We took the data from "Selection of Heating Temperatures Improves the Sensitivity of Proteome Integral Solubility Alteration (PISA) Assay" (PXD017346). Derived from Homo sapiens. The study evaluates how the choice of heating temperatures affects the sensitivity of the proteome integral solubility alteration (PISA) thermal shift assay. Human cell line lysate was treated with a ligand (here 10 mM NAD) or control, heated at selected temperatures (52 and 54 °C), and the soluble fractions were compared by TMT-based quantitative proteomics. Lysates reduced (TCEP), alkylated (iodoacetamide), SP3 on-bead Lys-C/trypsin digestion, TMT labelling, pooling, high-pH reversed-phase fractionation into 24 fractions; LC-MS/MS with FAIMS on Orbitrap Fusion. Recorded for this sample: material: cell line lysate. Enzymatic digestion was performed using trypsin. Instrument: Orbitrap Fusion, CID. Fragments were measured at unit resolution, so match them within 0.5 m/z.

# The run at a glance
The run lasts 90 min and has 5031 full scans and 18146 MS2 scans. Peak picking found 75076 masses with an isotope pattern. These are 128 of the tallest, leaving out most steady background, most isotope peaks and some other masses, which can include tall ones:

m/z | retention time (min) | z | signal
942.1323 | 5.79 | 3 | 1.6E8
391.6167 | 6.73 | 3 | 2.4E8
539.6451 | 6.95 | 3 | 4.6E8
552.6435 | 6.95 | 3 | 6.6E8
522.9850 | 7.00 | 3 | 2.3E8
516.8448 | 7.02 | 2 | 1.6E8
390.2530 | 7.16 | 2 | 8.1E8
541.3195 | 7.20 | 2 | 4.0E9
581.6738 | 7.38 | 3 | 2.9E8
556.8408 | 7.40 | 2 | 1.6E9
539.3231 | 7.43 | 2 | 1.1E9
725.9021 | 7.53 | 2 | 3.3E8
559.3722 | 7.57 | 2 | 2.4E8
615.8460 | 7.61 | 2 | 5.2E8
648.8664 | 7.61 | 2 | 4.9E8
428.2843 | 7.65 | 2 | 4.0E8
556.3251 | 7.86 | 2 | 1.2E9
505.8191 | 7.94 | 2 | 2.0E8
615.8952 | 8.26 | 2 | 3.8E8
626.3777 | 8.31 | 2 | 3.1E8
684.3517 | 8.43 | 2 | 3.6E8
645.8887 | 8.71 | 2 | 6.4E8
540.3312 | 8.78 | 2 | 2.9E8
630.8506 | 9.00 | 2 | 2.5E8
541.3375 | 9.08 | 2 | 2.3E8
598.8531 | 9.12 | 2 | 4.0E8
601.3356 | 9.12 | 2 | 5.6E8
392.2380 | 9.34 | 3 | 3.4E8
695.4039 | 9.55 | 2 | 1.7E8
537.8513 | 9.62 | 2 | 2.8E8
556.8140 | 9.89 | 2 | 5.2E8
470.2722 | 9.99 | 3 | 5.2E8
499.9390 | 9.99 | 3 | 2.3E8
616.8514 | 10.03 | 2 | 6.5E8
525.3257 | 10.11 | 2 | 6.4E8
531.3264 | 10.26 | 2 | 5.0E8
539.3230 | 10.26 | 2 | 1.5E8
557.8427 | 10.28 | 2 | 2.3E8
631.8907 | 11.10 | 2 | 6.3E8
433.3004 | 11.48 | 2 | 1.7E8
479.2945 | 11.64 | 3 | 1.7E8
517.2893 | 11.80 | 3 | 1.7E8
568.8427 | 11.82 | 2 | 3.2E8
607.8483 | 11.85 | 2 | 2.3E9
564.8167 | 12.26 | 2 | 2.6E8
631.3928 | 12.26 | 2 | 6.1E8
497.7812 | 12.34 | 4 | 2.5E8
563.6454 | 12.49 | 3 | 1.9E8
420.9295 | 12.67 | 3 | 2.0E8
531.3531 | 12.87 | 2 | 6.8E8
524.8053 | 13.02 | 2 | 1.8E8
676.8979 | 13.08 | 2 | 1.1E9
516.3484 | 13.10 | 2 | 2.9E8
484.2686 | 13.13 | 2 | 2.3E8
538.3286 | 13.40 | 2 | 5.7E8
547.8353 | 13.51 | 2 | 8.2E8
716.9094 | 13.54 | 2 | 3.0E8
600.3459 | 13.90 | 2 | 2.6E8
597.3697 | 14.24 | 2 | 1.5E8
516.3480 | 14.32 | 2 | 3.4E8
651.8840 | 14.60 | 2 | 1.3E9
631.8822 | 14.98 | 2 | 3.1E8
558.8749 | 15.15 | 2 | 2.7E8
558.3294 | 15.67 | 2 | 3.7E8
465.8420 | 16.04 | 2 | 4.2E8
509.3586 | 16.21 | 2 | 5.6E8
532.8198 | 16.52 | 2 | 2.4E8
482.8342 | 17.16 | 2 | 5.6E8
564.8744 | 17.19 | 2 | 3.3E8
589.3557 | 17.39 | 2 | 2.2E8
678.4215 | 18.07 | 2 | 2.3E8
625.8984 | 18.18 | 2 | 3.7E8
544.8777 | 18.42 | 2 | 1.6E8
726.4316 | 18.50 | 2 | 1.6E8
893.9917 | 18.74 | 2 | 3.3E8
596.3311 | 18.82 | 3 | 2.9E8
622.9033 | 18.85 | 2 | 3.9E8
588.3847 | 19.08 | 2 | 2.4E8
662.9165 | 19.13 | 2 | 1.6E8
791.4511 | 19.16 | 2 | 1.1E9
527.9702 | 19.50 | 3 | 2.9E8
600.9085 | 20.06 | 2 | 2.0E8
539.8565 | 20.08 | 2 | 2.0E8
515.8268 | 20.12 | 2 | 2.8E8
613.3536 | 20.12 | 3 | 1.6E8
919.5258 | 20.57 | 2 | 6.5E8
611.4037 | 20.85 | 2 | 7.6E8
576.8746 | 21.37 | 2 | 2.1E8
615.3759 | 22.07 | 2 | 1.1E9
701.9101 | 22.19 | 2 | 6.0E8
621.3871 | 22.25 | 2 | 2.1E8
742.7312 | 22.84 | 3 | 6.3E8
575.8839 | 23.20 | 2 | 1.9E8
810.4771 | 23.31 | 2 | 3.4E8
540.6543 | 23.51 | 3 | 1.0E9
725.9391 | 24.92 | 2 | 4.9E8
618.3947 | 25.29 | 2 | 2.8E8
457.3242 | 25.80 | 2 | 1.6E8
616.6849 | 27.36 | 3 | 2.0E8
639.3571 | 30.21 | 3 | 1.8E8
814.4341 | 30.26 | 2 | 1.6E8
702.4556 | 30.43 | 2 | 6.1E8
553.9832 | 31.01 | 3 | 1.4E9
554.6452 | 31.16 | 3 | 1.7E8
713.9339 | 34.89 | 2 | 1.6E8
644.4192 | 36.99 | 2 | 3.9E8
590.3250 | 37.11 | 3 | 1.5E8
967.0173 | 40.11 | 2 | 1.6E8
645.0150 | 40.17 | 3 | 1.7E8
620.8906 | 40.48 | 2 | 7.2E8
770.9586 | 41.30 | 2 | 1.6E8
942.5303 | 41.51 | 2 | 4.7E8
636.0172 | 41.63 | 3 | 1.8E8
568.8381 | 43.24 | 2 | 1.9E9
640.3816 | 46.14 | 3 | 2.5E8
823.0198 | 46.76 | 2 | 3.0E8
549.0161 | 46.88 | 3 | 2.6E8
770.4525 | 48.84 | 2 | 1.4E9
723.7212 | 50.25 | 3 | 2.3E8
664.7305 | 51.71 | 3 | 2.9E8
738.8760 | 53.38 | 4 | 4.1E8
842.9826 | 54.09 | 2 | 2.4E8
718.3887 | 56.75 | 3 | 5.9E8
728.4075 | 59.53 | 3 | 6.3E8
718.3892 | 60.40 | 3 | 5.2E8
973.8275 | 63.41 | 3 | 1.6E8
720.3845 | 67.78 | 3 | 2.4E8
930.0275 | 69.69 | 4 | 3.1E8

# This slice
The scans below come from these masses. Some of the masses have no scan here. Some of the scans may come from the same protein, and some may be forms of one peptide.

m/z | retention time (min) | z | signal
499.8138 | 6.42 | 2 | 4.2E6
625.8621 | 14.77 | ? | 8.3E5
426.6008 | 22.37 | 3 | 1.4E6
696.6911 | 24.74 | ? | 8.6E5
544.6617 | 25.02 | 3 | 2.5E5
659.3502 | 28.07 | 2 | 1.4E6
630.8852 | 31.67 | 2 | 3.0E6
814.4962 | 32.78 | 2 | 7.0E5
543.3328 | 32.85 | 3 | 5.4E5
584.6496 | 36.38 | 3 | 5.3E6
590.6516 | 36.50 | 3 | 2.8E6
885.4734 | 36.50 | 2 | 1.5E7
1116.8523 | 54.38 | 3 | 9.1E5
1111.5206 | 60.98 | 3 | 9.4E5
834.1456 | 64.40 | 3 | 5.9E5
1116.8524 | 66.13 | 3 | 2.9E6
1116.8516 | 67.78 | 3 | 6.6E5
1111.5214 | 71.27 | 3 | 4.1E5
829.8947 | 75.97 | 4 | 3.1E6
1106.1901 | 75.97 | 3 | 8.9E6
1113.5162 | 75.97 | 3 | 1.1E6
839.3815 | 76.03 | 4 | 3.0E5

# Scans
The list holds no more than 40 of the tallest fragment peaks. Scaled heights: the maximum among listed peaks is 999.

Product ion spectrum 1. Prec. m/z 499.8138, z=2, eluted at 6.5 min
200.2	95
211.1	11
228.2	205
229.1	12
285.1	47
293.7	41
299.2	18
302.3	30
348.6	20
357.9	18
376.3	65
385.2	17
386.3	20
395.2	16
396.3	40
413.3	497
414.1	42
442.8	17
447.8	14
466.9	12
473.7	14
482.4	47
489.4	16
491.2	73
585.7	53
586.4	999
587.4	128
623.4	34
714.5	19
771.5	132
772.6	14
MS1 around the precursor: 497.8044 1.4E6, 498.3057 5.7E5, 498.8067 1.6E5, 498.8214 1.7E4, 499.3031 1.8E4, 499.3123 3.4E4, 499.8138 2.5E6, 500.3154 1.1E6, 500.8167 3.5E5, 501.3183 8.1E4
Hits:
1) NLGQPIK(+229.16) (almost certain, 99%)
From: Heat shock 70 kDa protein 4 (HSPA4, P34932)
Interpreted peaks: 586.4 y3, 413.3 b4, 228.2 b2, 771.5 y5, 587.4 y3 iso1, 200.2 a2, 376.3 y1, 285.1 b3, 414.1 b4 iso1, 396.3 b4-NH3, 623.4 b6, 489.4 y2, 772.6 y5 iso1

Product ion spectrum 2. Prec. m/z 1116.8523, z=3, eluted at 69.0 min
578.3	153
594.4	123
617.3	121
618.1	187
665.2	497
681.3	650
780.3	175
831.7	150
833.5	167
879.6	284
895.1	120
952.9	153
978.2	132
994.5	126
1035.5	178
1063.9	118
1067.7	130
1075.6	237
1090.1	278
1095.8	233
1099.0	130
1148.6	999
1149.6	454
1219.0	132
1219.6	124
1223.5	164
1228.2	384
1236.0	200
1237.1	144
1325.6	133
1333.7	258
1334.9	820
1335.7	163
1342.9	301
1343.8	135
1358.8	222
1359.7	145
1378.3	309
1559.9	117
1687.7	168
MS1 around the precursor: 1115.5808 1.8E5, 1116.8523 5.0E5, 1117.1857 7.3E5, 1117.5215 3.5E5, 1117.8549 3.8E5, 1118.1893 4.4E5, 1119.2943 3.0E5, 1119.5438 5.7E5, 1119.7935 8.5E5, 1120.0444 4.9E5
Hits:
1) (+229.16)-LM(+15.99)SANASDLPLSIEC(+57.02)FMNDVDVSGTM(+15.99)NR (highly likely, 90%)
From: Heat shock 70 kDa protein 4 (HSPA4, P34932)
Interpreted peaks: 1148.6 b9, 1334.9 b22 2+, 681.3 y6, 1149.6 b9 iso1, 1378.3 b23 2+, 1358.8 b11, 1035.5 b8, 833.5 b6, 1223.5 y11, 952.9 y16 2+, 831.7 y14 2+, 1359.7 b11 iso1, 1325.6 b22-H2O 2+, 994.5 y9, 594.4 y5, 1063.9 b17 2+

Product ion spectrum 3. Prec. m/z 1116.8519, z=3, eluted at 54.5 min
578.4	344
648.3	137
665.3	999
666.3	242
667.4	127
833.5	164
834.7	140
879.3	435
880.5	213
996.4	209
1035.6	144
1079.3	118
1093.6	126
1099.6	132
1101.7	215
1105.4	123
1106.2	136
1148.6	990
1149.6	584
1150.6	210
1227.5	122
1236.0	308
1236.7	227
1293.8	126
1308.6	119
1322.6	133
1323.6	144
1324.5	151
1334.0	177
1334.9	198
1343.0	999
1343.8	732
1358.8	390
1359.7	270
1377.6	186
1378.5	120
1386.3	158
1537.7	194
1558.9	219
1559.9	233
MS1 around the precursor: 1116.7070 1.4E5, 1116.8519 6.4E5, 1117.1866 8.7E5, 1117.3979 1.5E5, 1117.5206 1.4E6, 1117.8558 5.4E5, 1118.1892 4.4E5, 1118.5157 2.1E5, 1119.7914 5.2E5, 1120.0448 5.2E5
Same precursor as scan 2, but 15 min earlier. A modification may sit on another residue here, which would move the fragments between the two sites. Recurring here: that scan's b6, b8, b9 and b11.
Hits:
1) (+229.16)-LM(+15.99)SANASDLPLSIEC(+57.02)FM(+15.99)NDVDVSGTMNR (highly likely, 90%)
From: Heat shock 70 kDa protein 4 (HSPA4, P34932)
Interpreted peaks: 1343.0 b22 2+, 665.3 y6, 1148.6 b9, 1149.6 b9 iso1, 879.3 y8, 1358.8 b11, 578.4 y5, 1236.0 b20 2+, 1359.7 b11 iso1, 666.3 y6 iso1, 1559.9 b13 iso1, 1558.9 b13, 880.5 y8 iso1, 833.5 b6, 1386.3 b23 2+, 1035.6 b8, 648.3 y6-NH3 or b4, 1093.6 y10

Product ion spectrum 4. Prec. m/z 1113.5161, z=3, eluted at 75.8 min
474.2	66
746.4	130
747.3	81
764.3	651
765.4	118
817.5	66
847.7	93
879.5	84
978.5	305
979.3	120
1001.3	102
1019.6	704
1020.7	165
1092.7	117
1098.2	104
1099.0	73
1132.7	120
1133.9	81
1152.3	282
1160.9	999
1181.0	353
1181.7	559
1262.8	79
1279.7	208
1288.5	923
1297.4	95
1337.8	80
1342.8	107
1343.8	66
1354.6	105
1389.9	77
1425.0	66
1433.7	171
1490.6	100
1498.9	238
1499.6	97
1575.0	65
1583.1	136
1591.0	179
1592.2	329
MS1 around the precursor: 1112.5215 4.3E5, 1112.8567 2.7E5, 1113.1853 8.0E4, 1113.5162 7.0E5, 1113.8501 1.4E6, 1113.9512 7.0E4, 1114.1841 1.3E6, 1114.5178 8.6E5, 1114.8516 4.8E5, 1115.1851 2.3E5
Hits:
1) (+229.16)-LMSANASDLPLSIEC(+57.02)FMNDVDVSGTMNR + a sodium ion in place of a proton (+21.982 Da) (site open) (about even, 40%)
From: Heat shock 70 kDa protein 4 (HSPA4, P34932), if the peptide is right
Interpreted peaks: 1160.9 y20 2+, 1288.5 b21 2+, 1019.6 b8, 764.3 y7, 1181.0 b19 2+, 978.5 y9, 1498.9 y27 2+, 1020.7 b8 iso1, 1583.1 b27 2+, 746.4 b5 or y7-H2O, 1132.7 b9, 765.4 y7 iso1, 1342.8 b11, 1354.6 y24 2+, 1001.3 b16 2+, 1297.4 y23 2+, 847.7 b14 2+, 879.5 y8, 1337.8 b22 2+, 1389.9 y25 2+, 474.2 b2, 1343.8 b11 iso1, 817.5 b6

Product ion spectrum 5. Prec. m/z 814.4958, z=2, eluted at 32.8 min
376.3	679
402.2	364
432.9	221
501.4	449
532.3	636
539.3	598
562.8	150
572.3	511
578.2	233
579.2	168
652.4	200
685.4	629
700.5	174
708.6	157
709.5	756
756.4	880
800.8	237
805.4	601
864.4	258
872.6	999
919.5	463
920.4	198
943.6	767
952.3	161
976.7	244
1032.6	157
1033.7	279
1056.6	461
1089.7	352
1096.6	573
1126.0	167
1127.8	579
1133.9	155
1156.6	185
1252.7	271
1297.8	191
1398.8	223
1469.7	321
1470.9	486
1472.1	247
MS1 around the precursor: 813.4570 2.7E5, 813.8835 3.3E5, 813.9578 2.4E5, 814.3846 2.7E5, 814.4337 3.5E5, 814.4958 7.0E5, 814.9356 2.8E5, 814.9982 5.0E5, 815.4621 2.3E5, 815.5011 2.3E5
Hits:
1) (+229.16)-TAVALAYGIYK(+229.16) (almost certain, 99%)
From: Heat shock 70 kDa protein 4 (HSPA4, P34932) (or a close relative)
Interpreted peaks: 872.6 y5, 756.4 b6, 943.6 y6, 709.5 y4, 376.3 y1, 685.4 b5, 805.4 precursor-H2O 2+, 539.3 y2, 1127.8 y8, 572.3 b4, 919.5 b7, 1056.6 y7, 501.4 b3, 402.2 b2, 1089.7 b9, 1252.7 b10, 976.7 b8, 652.4 y3, 920.4 b7 iso1, 1297.8 y10

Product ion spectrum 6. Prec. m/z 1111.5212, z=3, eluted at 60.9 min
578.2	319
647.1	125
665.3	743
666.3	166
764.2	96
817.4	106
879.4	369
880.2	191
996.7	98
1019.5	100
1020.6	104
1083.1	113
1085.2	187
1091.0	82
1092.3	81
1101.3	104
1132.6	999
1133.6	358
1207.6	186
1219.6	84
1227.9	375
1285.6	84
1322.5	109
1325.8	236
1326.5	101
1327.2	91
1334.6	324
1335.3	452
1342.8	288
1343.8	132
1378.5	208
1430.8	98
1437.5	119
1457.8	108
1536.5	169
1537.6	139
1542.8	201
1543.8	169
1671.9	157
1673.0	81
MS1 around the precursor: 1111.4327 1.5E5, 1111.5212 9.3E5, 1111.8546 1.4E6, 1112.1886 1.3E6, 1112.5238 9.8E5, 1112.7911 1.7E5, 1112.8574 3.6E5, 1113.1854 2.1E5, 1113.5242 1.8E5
Relative to scan 3, the neutral mass is about 15.99 Da lighter. Recurring here: that scan's y5, y6 and y8. Moved by the same mass: that scan's b6 to 817.4, b8 to 1019.5, b9 to 1132.6, b11 to 1342.8, b13 to 1542.8.
Hits:
1) (+229.16)-LMSANASDLPLSIEC(+57.02)FM(+15.99)NDVDVSGTMNR (highly likely, 90%)
From: Heat shock 70 kDa protein 4 (HSPA4, P34932)
Interpreted peaks: 1132.6 b9, 665.3 y6, 1227.9 b20 2+, 879.4 y8, 1133.6 b9 iso1, 1334.6 b22 2+, 578.2 y5, 1342.8 b11, 1325.8 b22-H2O 2+ or b11-NH3, 1542.8 b13, 880.2 y8 iso1, 1207.6 y11, 1543.8 b13 iso1, 666.3 y6 iso1, 1671.9 b14, 1343.8 b11 iso1, 817.4 b6, 1101.3 y19 2+, 1019.5 b8, 764.2 y7, 1673.0 b14 iso1

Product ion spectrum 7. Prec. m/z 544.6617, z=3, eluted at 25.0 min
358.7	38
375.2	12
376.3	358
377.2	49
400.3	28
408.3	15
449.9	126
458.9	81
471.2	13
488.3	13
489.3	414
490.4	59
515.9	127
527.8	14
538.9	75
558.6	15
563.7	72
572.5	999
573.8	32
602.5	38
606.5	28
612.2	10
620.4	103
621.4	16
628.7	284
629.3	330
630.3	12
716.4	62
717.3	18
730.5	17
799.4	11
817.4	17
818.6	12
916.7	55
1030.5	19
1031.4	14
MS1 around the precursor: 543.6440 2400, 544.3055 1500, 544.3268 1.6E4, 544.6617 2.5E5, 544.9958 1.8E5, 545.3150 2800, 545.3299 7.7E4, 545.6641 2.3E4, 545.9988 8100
Hits:
1) (+229.16)-GLSNESVNLLK(+229.16) (almost certain, 99%)
From: eIF-2-alpha kinase GCN2 (EIF2AK4, Q9P2K8)
Interpreted peaks: 572.5 b9 2+, 489.3 y2, 376.3 y1, 629.3 b10 2+, 515.9 b8 2+, 449.9 b7-H2O 2+, 458.9 b7 2+, 538.9 precursor-H2O 3+, 716.4 y4, 490.4 y2 iso1, 916.7 b7, 377.2 y1 iso1, 602.5 y3, 358.7 y4 2+, 573.8 y8 2+, 400.3 b2, 717.3 y4 iso1, 730.5 b5

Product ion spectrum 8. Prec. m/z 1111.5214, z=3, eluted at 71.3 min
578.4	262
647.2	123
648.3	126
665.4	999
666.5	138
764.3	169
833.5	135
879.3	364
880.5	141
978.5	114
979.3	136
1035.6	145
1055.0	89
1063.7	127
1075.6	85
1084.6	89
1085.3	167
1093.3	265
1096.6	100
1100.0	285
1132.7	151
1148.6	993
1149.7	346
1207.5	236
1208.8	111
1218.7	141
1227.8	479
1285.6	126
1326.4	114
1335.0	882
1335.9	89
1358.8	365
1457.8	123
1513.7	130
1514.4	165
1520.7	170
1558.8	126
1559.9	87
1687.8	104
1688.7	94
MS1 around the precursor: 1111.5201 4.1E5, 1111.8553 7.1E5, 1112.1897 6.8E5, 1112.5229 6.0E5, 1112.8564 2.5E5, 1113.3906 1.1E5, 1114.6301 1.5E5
The same precursor as scan 6, but 10 min later. A modification may sit on another residue here, which would move the fragments between the two sites. The peaks in common include that scan's b20 2+, b22 2+, y5, y6, y7, y8 and y11.
Hits:
1) (+229.16)-LM(+15.99)SANASDLPLSIEC(+57.02)FMNDVDVSGTMNR (almost certain, 99%)
From: Heat shock 70 kDa protein 4 (HSPA4, P34932)
Interpreted peaks: 665.4 y6, 1148.6 b9, 1335.0 b22 2+, 1227.8 b20 2+, 1358.8 b11, 879.3 y8, 1093.3 y19 2+ or y10, 578.4 y5, 1207.5 y11, 764.3 y7, 1035.6 b8, 1218.7 b20-H2O 2+, 666.5 y6 iso1, 833.5 b6, 1513.7 b26-H2O 2+, 1063.7 b17 2+, 1558.8 b13, 648.3 b4 or y6-NH3, 1285.6 b21 2+, 978.5 y9, 1687.8 b14, 1688.7 b14 iso1, 1559.9 b13 iso1, 1075.6 y10-H2O

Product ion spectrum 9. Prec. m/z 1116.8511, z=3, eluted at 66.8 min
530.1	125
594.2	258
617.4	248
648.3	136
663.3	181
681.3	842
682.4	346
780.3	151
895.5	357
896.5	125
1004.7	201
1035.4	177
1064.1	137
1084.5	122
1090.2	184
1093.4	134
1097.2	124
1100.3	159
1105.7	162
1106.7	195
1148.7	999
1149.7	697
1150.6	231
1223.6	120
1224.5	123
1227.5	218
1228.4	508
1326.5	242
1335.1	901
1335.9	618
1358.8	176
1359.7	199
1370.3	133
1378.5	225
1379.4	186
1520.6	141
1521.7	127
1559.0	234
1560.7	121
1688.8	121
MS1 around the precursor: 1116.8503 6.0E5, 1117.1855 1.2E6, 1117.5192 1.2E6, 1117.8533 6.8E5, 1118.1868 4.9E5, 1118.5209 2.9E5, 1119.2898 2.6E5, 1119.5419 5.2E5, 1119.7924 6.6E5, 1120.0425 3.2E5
Same precursor as scan 3, but 12 min later. A modification may sit on another residue here, which would move the fragments between the two sites. The peaks in common include that scan's b8, b9, b11 and b13.
Hits:
1) (+229.16)-LM(+15.99)SANASDLPLSIEC(+57.02)FMNDVDVSGTM(+15.99)NR (highly likely, 90%)
From: Heat shock 70 kDa protein 4 (HSPA4, P34932)
Interpreted peaks: 1148.7 b9, 681.3 y6, 1149.7 b9 iso1, 895.5 y8, 682.4 y6 iso1, 594.2 y5, 1559.0 b13, 1378.5 b23 2+, 663.3 y6-H2O, 1035.4 b8, 1358.8 b11, 780.3 y7, 648.3 b4, 896.5 y8 iso1, 1223.6 y11

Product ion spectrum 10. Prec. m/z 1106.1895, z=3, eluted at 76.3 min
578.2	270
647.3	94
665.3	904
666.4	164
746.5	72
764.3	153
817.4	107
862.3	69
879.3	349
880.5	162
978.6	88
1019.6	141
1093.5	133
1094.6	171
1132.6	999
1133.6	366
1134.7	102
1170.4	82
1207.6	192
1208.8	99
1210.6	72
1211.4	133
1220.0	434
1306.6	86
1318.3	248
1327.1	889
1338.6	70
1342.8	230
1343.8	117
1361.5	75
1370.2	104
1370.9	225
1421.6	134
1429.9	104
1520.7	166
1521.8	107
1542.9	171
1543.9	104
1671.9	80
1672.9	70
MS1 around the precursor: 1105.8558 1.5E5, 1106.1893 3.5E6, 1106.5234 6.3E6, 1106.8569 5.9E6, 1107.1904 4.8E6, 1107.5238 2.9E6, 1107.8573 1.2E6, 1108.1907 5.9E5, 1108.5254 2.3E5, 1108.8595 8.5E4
Against scan 6, this peptide measures about 16.00 Da lighter. Shared peaks include scan 6's b11, b13, b14, y5, y6, y7, y8 and y11. Moved by the same mass, divided by the ion's charge: that scan's b20 2+ to 1220.0, b22 2+ to 1327.1.
Hits:
1) (+229.16)-LMSANASDLPLSIEC(+57.02)FMNDVDVSGTMNR (almost certain, 99%)
From: Heat shock 70 kDa protein 4 (HSPA4, P34932)
Interpreted peaks: 1132.6 b9, 665.3 y6, 1327.1 b22 2+, 1220.0 b20 2+, 1133.6 b9 iso1, 879.3 y8, 578.2 y5, 1342.8 b11, 1207.6 y11, 1542.9 b13, 666.4 y6 iso1, 880.5 y8 iso1, 764.3 y7, 1019.6 b8, 1093.5 y10, 1343.8 b11 iso1, 817.4 b6, 1543.9 b13 iso1, 647.3 y6-H2O, 978.6 y9, 1170.4 b19 2+, 1671.9 b14, 746.5 b5, 1210.6 b20-H2O 2+, 1672.9 b14 iso1, 1338.6 y12, 862.3 y8-NH3

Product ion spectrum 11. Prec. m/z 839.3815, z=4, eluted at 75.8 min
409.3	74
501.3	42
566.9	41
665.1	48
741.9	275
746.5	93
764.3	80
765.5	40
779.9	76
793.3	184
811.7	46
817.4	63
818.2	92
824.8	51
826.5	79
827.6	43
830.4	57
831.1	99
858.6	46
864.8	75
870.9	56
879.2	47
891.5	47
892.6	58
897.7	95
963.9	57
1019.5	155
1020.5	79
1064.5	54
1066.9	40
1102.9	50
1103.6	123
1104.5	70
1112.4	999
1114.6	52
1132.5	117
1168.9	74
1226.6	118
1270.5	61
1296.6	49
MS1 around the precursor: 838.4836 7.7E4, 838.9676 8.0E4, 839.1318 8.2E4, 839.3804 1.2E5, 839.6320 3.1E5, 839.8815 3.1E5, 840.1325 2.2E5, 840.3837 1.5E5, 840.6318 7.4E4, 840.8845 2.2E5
Hits:
1) (+229.16)-LMSANASDLPLSIEC(+57.02)FMNDVDVSGTMNR and a calcium ion in place of two protons (+37.947 Da), position not fixed by the fragments (about even, 40%)
From: Heat shock 70 kDa protein 4 (HSPA4, P34932), if the peptide is right
Interpreted peaks: 1112.4 b18 2+ or y19 2+, 1019.5 b8, 1103.6 b18-H2O 2+ or y19-NH3 2+, 1132.5 b9, 746.5 b5, 764.3 y7, 1020.5 b8 iso1, 817.4 b6, 963.9 y16 2+, 1114.6 b9-H2O

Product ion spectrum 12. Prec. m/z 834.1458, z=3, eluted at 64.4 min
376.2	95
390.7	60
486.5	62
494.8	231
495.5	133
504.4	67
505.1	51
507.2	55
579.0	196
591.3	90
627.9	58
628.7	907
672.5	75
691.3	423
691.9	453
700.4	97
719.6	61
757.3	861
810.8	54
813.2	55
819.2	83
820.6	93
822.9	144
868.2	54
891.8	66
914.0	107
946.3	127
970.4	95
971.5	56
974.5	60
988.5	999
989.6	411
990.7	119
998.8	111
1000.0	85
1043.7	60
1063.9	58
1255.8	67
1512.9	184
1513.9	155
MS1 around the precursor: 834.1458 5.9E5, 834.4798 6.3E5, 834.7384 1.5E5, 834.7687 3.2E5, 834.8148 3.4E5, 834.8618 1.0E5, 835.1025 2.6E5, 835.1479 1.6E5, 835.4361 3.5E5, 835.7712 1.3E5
Hits:
1) (+229.16)-VQLNLMDLVSGIPATQSQK(+229.16) (almost certain, 99%)
From: Laminin subunit beta-3 (LAMB3, Q13751)
Interpreted peaks: 988.5 y7, 628.7 b9 2+, 757.3 b12 2+, 691.3 b11-H2O 2+, 989.6 y7 iso1, 494.8 y7 2+, 579.0 b8 2+, 1512.9 b12, 1513.9 b12 iso1, 700.4 b11 2+, 376.2 y1, 820.6 y5, 591.3 y3, 504.4 y2, 1255.8 b9, 891.8 b15 2+, 719.6 y4, 1043.7 b7

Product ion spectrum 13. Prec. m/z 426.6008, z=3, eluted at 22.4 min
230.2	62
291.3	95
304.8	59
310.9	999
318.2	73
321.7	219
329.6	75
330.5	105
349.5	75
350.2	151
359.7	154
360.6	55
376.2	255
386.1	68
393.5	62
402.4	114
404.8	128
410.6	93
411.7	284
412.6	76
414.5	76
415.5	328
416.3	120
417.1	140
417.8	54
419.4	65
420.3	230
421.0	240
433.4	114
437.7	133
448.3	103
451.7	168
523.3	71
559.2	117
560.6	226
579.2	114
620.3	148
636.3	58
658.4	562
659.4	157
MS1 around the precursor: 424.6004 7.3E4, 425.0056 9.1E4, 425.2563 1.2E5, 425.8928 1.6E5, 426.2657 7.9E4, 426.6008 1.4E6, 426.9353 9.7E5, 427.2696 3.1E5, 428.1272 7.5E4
Hits:
1) (+229.16)-TVEVPFK(+229.16) (less likely, 30%)
2) (+229.16)-VSEIFPK(+229.16) (less likely, 30%)
3) (+229.16)-VSEIPFK(+229.16) (less likely, 5%)
From: GMP reductase 2 (GMPR2, Q9P2T1), if the peptide is right
Interpreted peaks, assuming the first: 310.9 y3 2+, 658.4 b4, 376.2 y1, 451.7 b6 2+, 659.4 b4 iso1, 620.3 y3, 559.2 b3, 329.6 b4 2+, 523.3 y2

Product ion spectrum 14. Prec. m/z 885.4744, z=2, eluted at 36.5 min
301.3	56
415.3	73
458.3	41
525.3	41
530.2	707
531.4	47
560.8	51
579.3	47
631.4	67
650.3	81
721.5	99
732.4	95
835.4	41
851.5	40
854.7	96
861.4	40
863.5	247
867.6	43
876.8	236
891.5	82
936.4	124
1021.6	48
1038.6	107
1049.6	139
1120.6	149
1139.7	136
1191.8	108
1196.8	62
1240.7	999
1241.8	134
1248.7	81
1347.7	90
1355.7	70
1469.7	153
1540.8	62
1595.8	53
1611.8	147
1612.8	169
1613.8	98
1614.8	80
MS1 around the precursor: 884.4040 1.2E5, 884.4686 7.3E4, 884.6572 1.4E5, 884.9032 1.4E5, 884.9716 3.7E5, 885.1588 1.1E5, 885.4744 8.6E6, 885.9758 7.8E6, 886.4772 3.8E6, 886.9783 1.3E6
Hits:
1) (+229.16)-ANDTTFGLAAGVFTR (almost certain, 99%)
From: 4-trimethylaminobutyraldehyde dehydrogenase (ALDH9A1, P49189)
Interpreted peaks: 1240.7 y12, 530.2 b3, 876.8 precursor-H2O 2+, 1469.7 y14, 1120.6 b9, 1049.6 b8, 1139.7 y11, 1241.8 y12 iso1, 936.4 b7, 1191.8 b10, 1038.6 y10, 721.5 y7, 732.4 b5, 1347.7 b12, 891.5 y9, 1248.7 b11, 650.3 y6, 415.3 b2, 1355.7 y13, 631.4 b4, 301.3 b1, 1595.8 b14, 531.4 b3 iso1, 579.3 y5, 861.4 b6-H2O, 851.5 a6

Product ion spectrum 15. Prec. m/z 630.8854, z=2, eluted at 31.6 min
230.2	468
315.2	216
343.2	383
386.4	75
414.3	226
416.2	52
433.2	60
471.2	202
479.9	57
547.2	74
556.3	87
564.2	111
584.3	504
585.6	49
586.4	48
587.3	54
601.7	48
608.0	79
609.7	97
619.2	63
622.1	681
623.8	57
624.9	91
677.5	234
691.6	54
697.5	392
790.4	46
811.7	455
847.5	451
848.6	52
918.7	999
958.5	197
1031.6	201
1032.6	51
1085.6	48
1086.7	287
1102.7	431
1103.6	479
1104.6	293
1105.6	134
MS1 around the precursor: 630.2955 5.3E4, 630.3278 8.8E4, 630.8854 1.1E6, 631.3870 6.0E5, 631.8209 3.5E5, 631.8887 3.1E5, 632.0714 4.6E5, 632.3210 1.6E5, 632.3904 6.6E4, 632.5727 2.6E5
Hits:
1) (+229.16)-LAGIINFQR (almost certain, 99%)
From: 26S proteasome non-ATPase regulatory subunit 12 (PSMD12, O00232)
Interpreted peaks: 918.7 y8, 622.1 precursor-H2O 2+, 584.3 b4, 811.7 b6, 847.5 y7, 697.5 b5, 343.2 b1, 1086.7 b8, 677.5 y5, 414.3 b2, 315.2 a1, 471.2 b3, 958.5 b7, 564.2 y4, 386.4 a2, 547.2 y4-NH3, 433.2 y3-NH3, 848.6 y7 iso1, 790.4 y6

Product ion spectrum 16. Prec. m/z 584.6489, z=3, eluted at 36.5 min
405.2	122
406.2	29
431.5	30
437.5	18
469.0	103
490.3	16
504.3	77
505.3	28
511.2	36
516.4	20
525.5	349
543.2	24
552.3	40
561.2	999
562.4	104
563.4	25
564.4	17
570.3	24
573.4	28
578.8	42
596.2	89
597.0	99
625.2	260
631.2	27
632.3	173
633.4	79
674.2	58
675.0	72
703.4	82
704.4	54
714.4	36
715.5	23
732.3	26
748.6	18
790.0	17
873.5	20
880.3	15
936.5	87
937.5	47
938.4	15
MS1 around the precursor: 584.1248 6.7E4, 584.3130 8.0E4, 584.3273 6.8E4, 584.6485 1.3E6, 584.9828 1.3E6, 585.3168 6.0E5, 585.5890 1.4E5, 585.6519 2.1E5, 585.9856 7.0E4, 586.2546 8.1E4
Relative to scan 14, the neutral mass is about 18.01 Da lighter. Recurring here: scan 14's b4, b5 and b7. Shifted by that mass: that scan's y6 to 632.3, y7 to 703.4, y9 to 873.5.
Hits:
1) (+229.16)-ANDTTFGLAAGVFT(-18.01)R (highly likely, 85%)
From: 4-trimethylaminobutyraldehyde dehydrogenase (ALDH9A1, P49189)
Interpreted peaks: 525.5 b8 2+, 625.2 b11 2+, 632.3 y6, 405.2 y3, 469.0 b7 2+, 596.2 b10 2+, 936.5 b7, 703.4 y7, 633.4 y6 iso1, 504.3 y4, 937.5 b7 iso1, 714.4 b5-H2O, 406.2 y3 iso1, 505.3 y4 iso1, 631.2 b4, 732.3 b5, 873.5 y9

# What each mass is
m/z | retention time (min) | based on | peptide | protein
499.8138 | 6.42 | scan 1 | NLGQPIK(+229.16) | HSPA4
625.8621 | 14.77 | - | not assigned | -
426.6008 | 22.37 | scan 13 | (+229.16)-TVEVPFK(+229.16) (only a guess) | GMPR2, if the peptide is right
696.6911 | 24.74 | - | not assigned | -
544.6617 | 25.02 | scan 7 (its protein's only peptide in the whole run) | (+229.16)-GLSNESVNLLK(+229.16) | EIF2AK4 (rests on one peptide)
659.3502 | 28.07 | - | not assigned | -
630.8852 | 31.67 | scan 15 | (+229.16)-LAGIINFQR | PSMD12
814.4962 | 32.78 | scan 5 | (+229.16)-TAVALAYGIYK(+229.16) | HSPA4 (or a close relative)
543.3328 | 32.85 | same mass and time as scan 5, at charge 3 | (+229.16)-TAVALAYGIYK(+229.16) | HSPA4 (or a close relative)
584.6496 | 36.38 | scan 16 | (+229.16)-ANDTTFGLAAGVFT(-18.01)R | ALDH9A1
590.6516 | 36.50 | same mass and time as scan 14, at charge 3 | (+229.16)-ANDTTFGLAAGVFTR | ALDH9A1
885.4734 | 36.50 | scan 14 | (+229.16)-ANDTTFGLAAGVFTR | ALDH9A1
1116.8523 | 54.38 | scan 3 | (+229.16)-LM(+15.99)SANASDLPLSIEC(+57.02)FM(+15.99)NDVDVSGTMNR | HSPA4
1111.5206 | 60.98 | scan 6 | (+229.16)-LMSANASDLPLSIEC(+57.02)FM(+15.99)NDVDVSGTMNR | HSPA4
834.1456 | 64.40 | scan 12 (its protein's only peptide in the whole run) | (+229.16)-VQLNLMDLVSGIPATQSQK(+229.16) | LAMB3 (rests on one peptide)
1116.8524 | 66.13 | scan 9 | (+229.16)-LM(+15.99)SANASDLPLSIEC(+57.02)FMNDVDVSGTM(+15.99)NR | HSPA4
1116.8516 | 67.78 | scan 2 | (+229.16)-LM(+15.99)SANASDLPLSIEC(+57.02)FMNDVDVSGTM(+15.99)NR | HSPA4
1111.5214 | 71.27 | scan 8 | (+229.16)-LM(+15.99)SANASDLPLSIEC(+57.02)FMNDVDVSGTMNR | HSPA4
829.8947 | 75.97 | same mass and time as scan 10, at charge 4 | (+229.16)-LMSANASDLPLSIEC(+57.02)FMNDVDVSGTMNR | HSPA4
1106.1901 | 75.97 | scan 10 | (+229.16)-LMSANASDLPLSIEC(+57.02)FMNDVDVSGTMNR | HSPA4
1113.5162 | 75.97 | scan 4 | (+229.16)-LMSANASDLPLSIEC(+57.02)FMNDVDVSGTMNR + a sodium ion in place of a proton (+21.982 Da) (site open) (only a guess) | HSPA4, if the peptide is right
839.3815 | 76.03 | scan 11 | (+229.16)-LMSANASDLPLSIEC(+57.02)FMNDVDVSGTMNR + a calcium ion in place of two protons (+37.947 Da) (site open) (only a guess) | HSPA4, if the peptide is right

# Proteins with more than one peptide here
- Scans 1, 2, 3, 5, 6, 8, 9 and 10: 3 peptides of Heat shock 70 kDa protein 4 (HSPA4, P34932). These scans cover residues 175-185, 276-303 and 680-686 of its 840 residues. 1 of the peptides could also come from a close relative. Scans 4 and 11 may belong here too.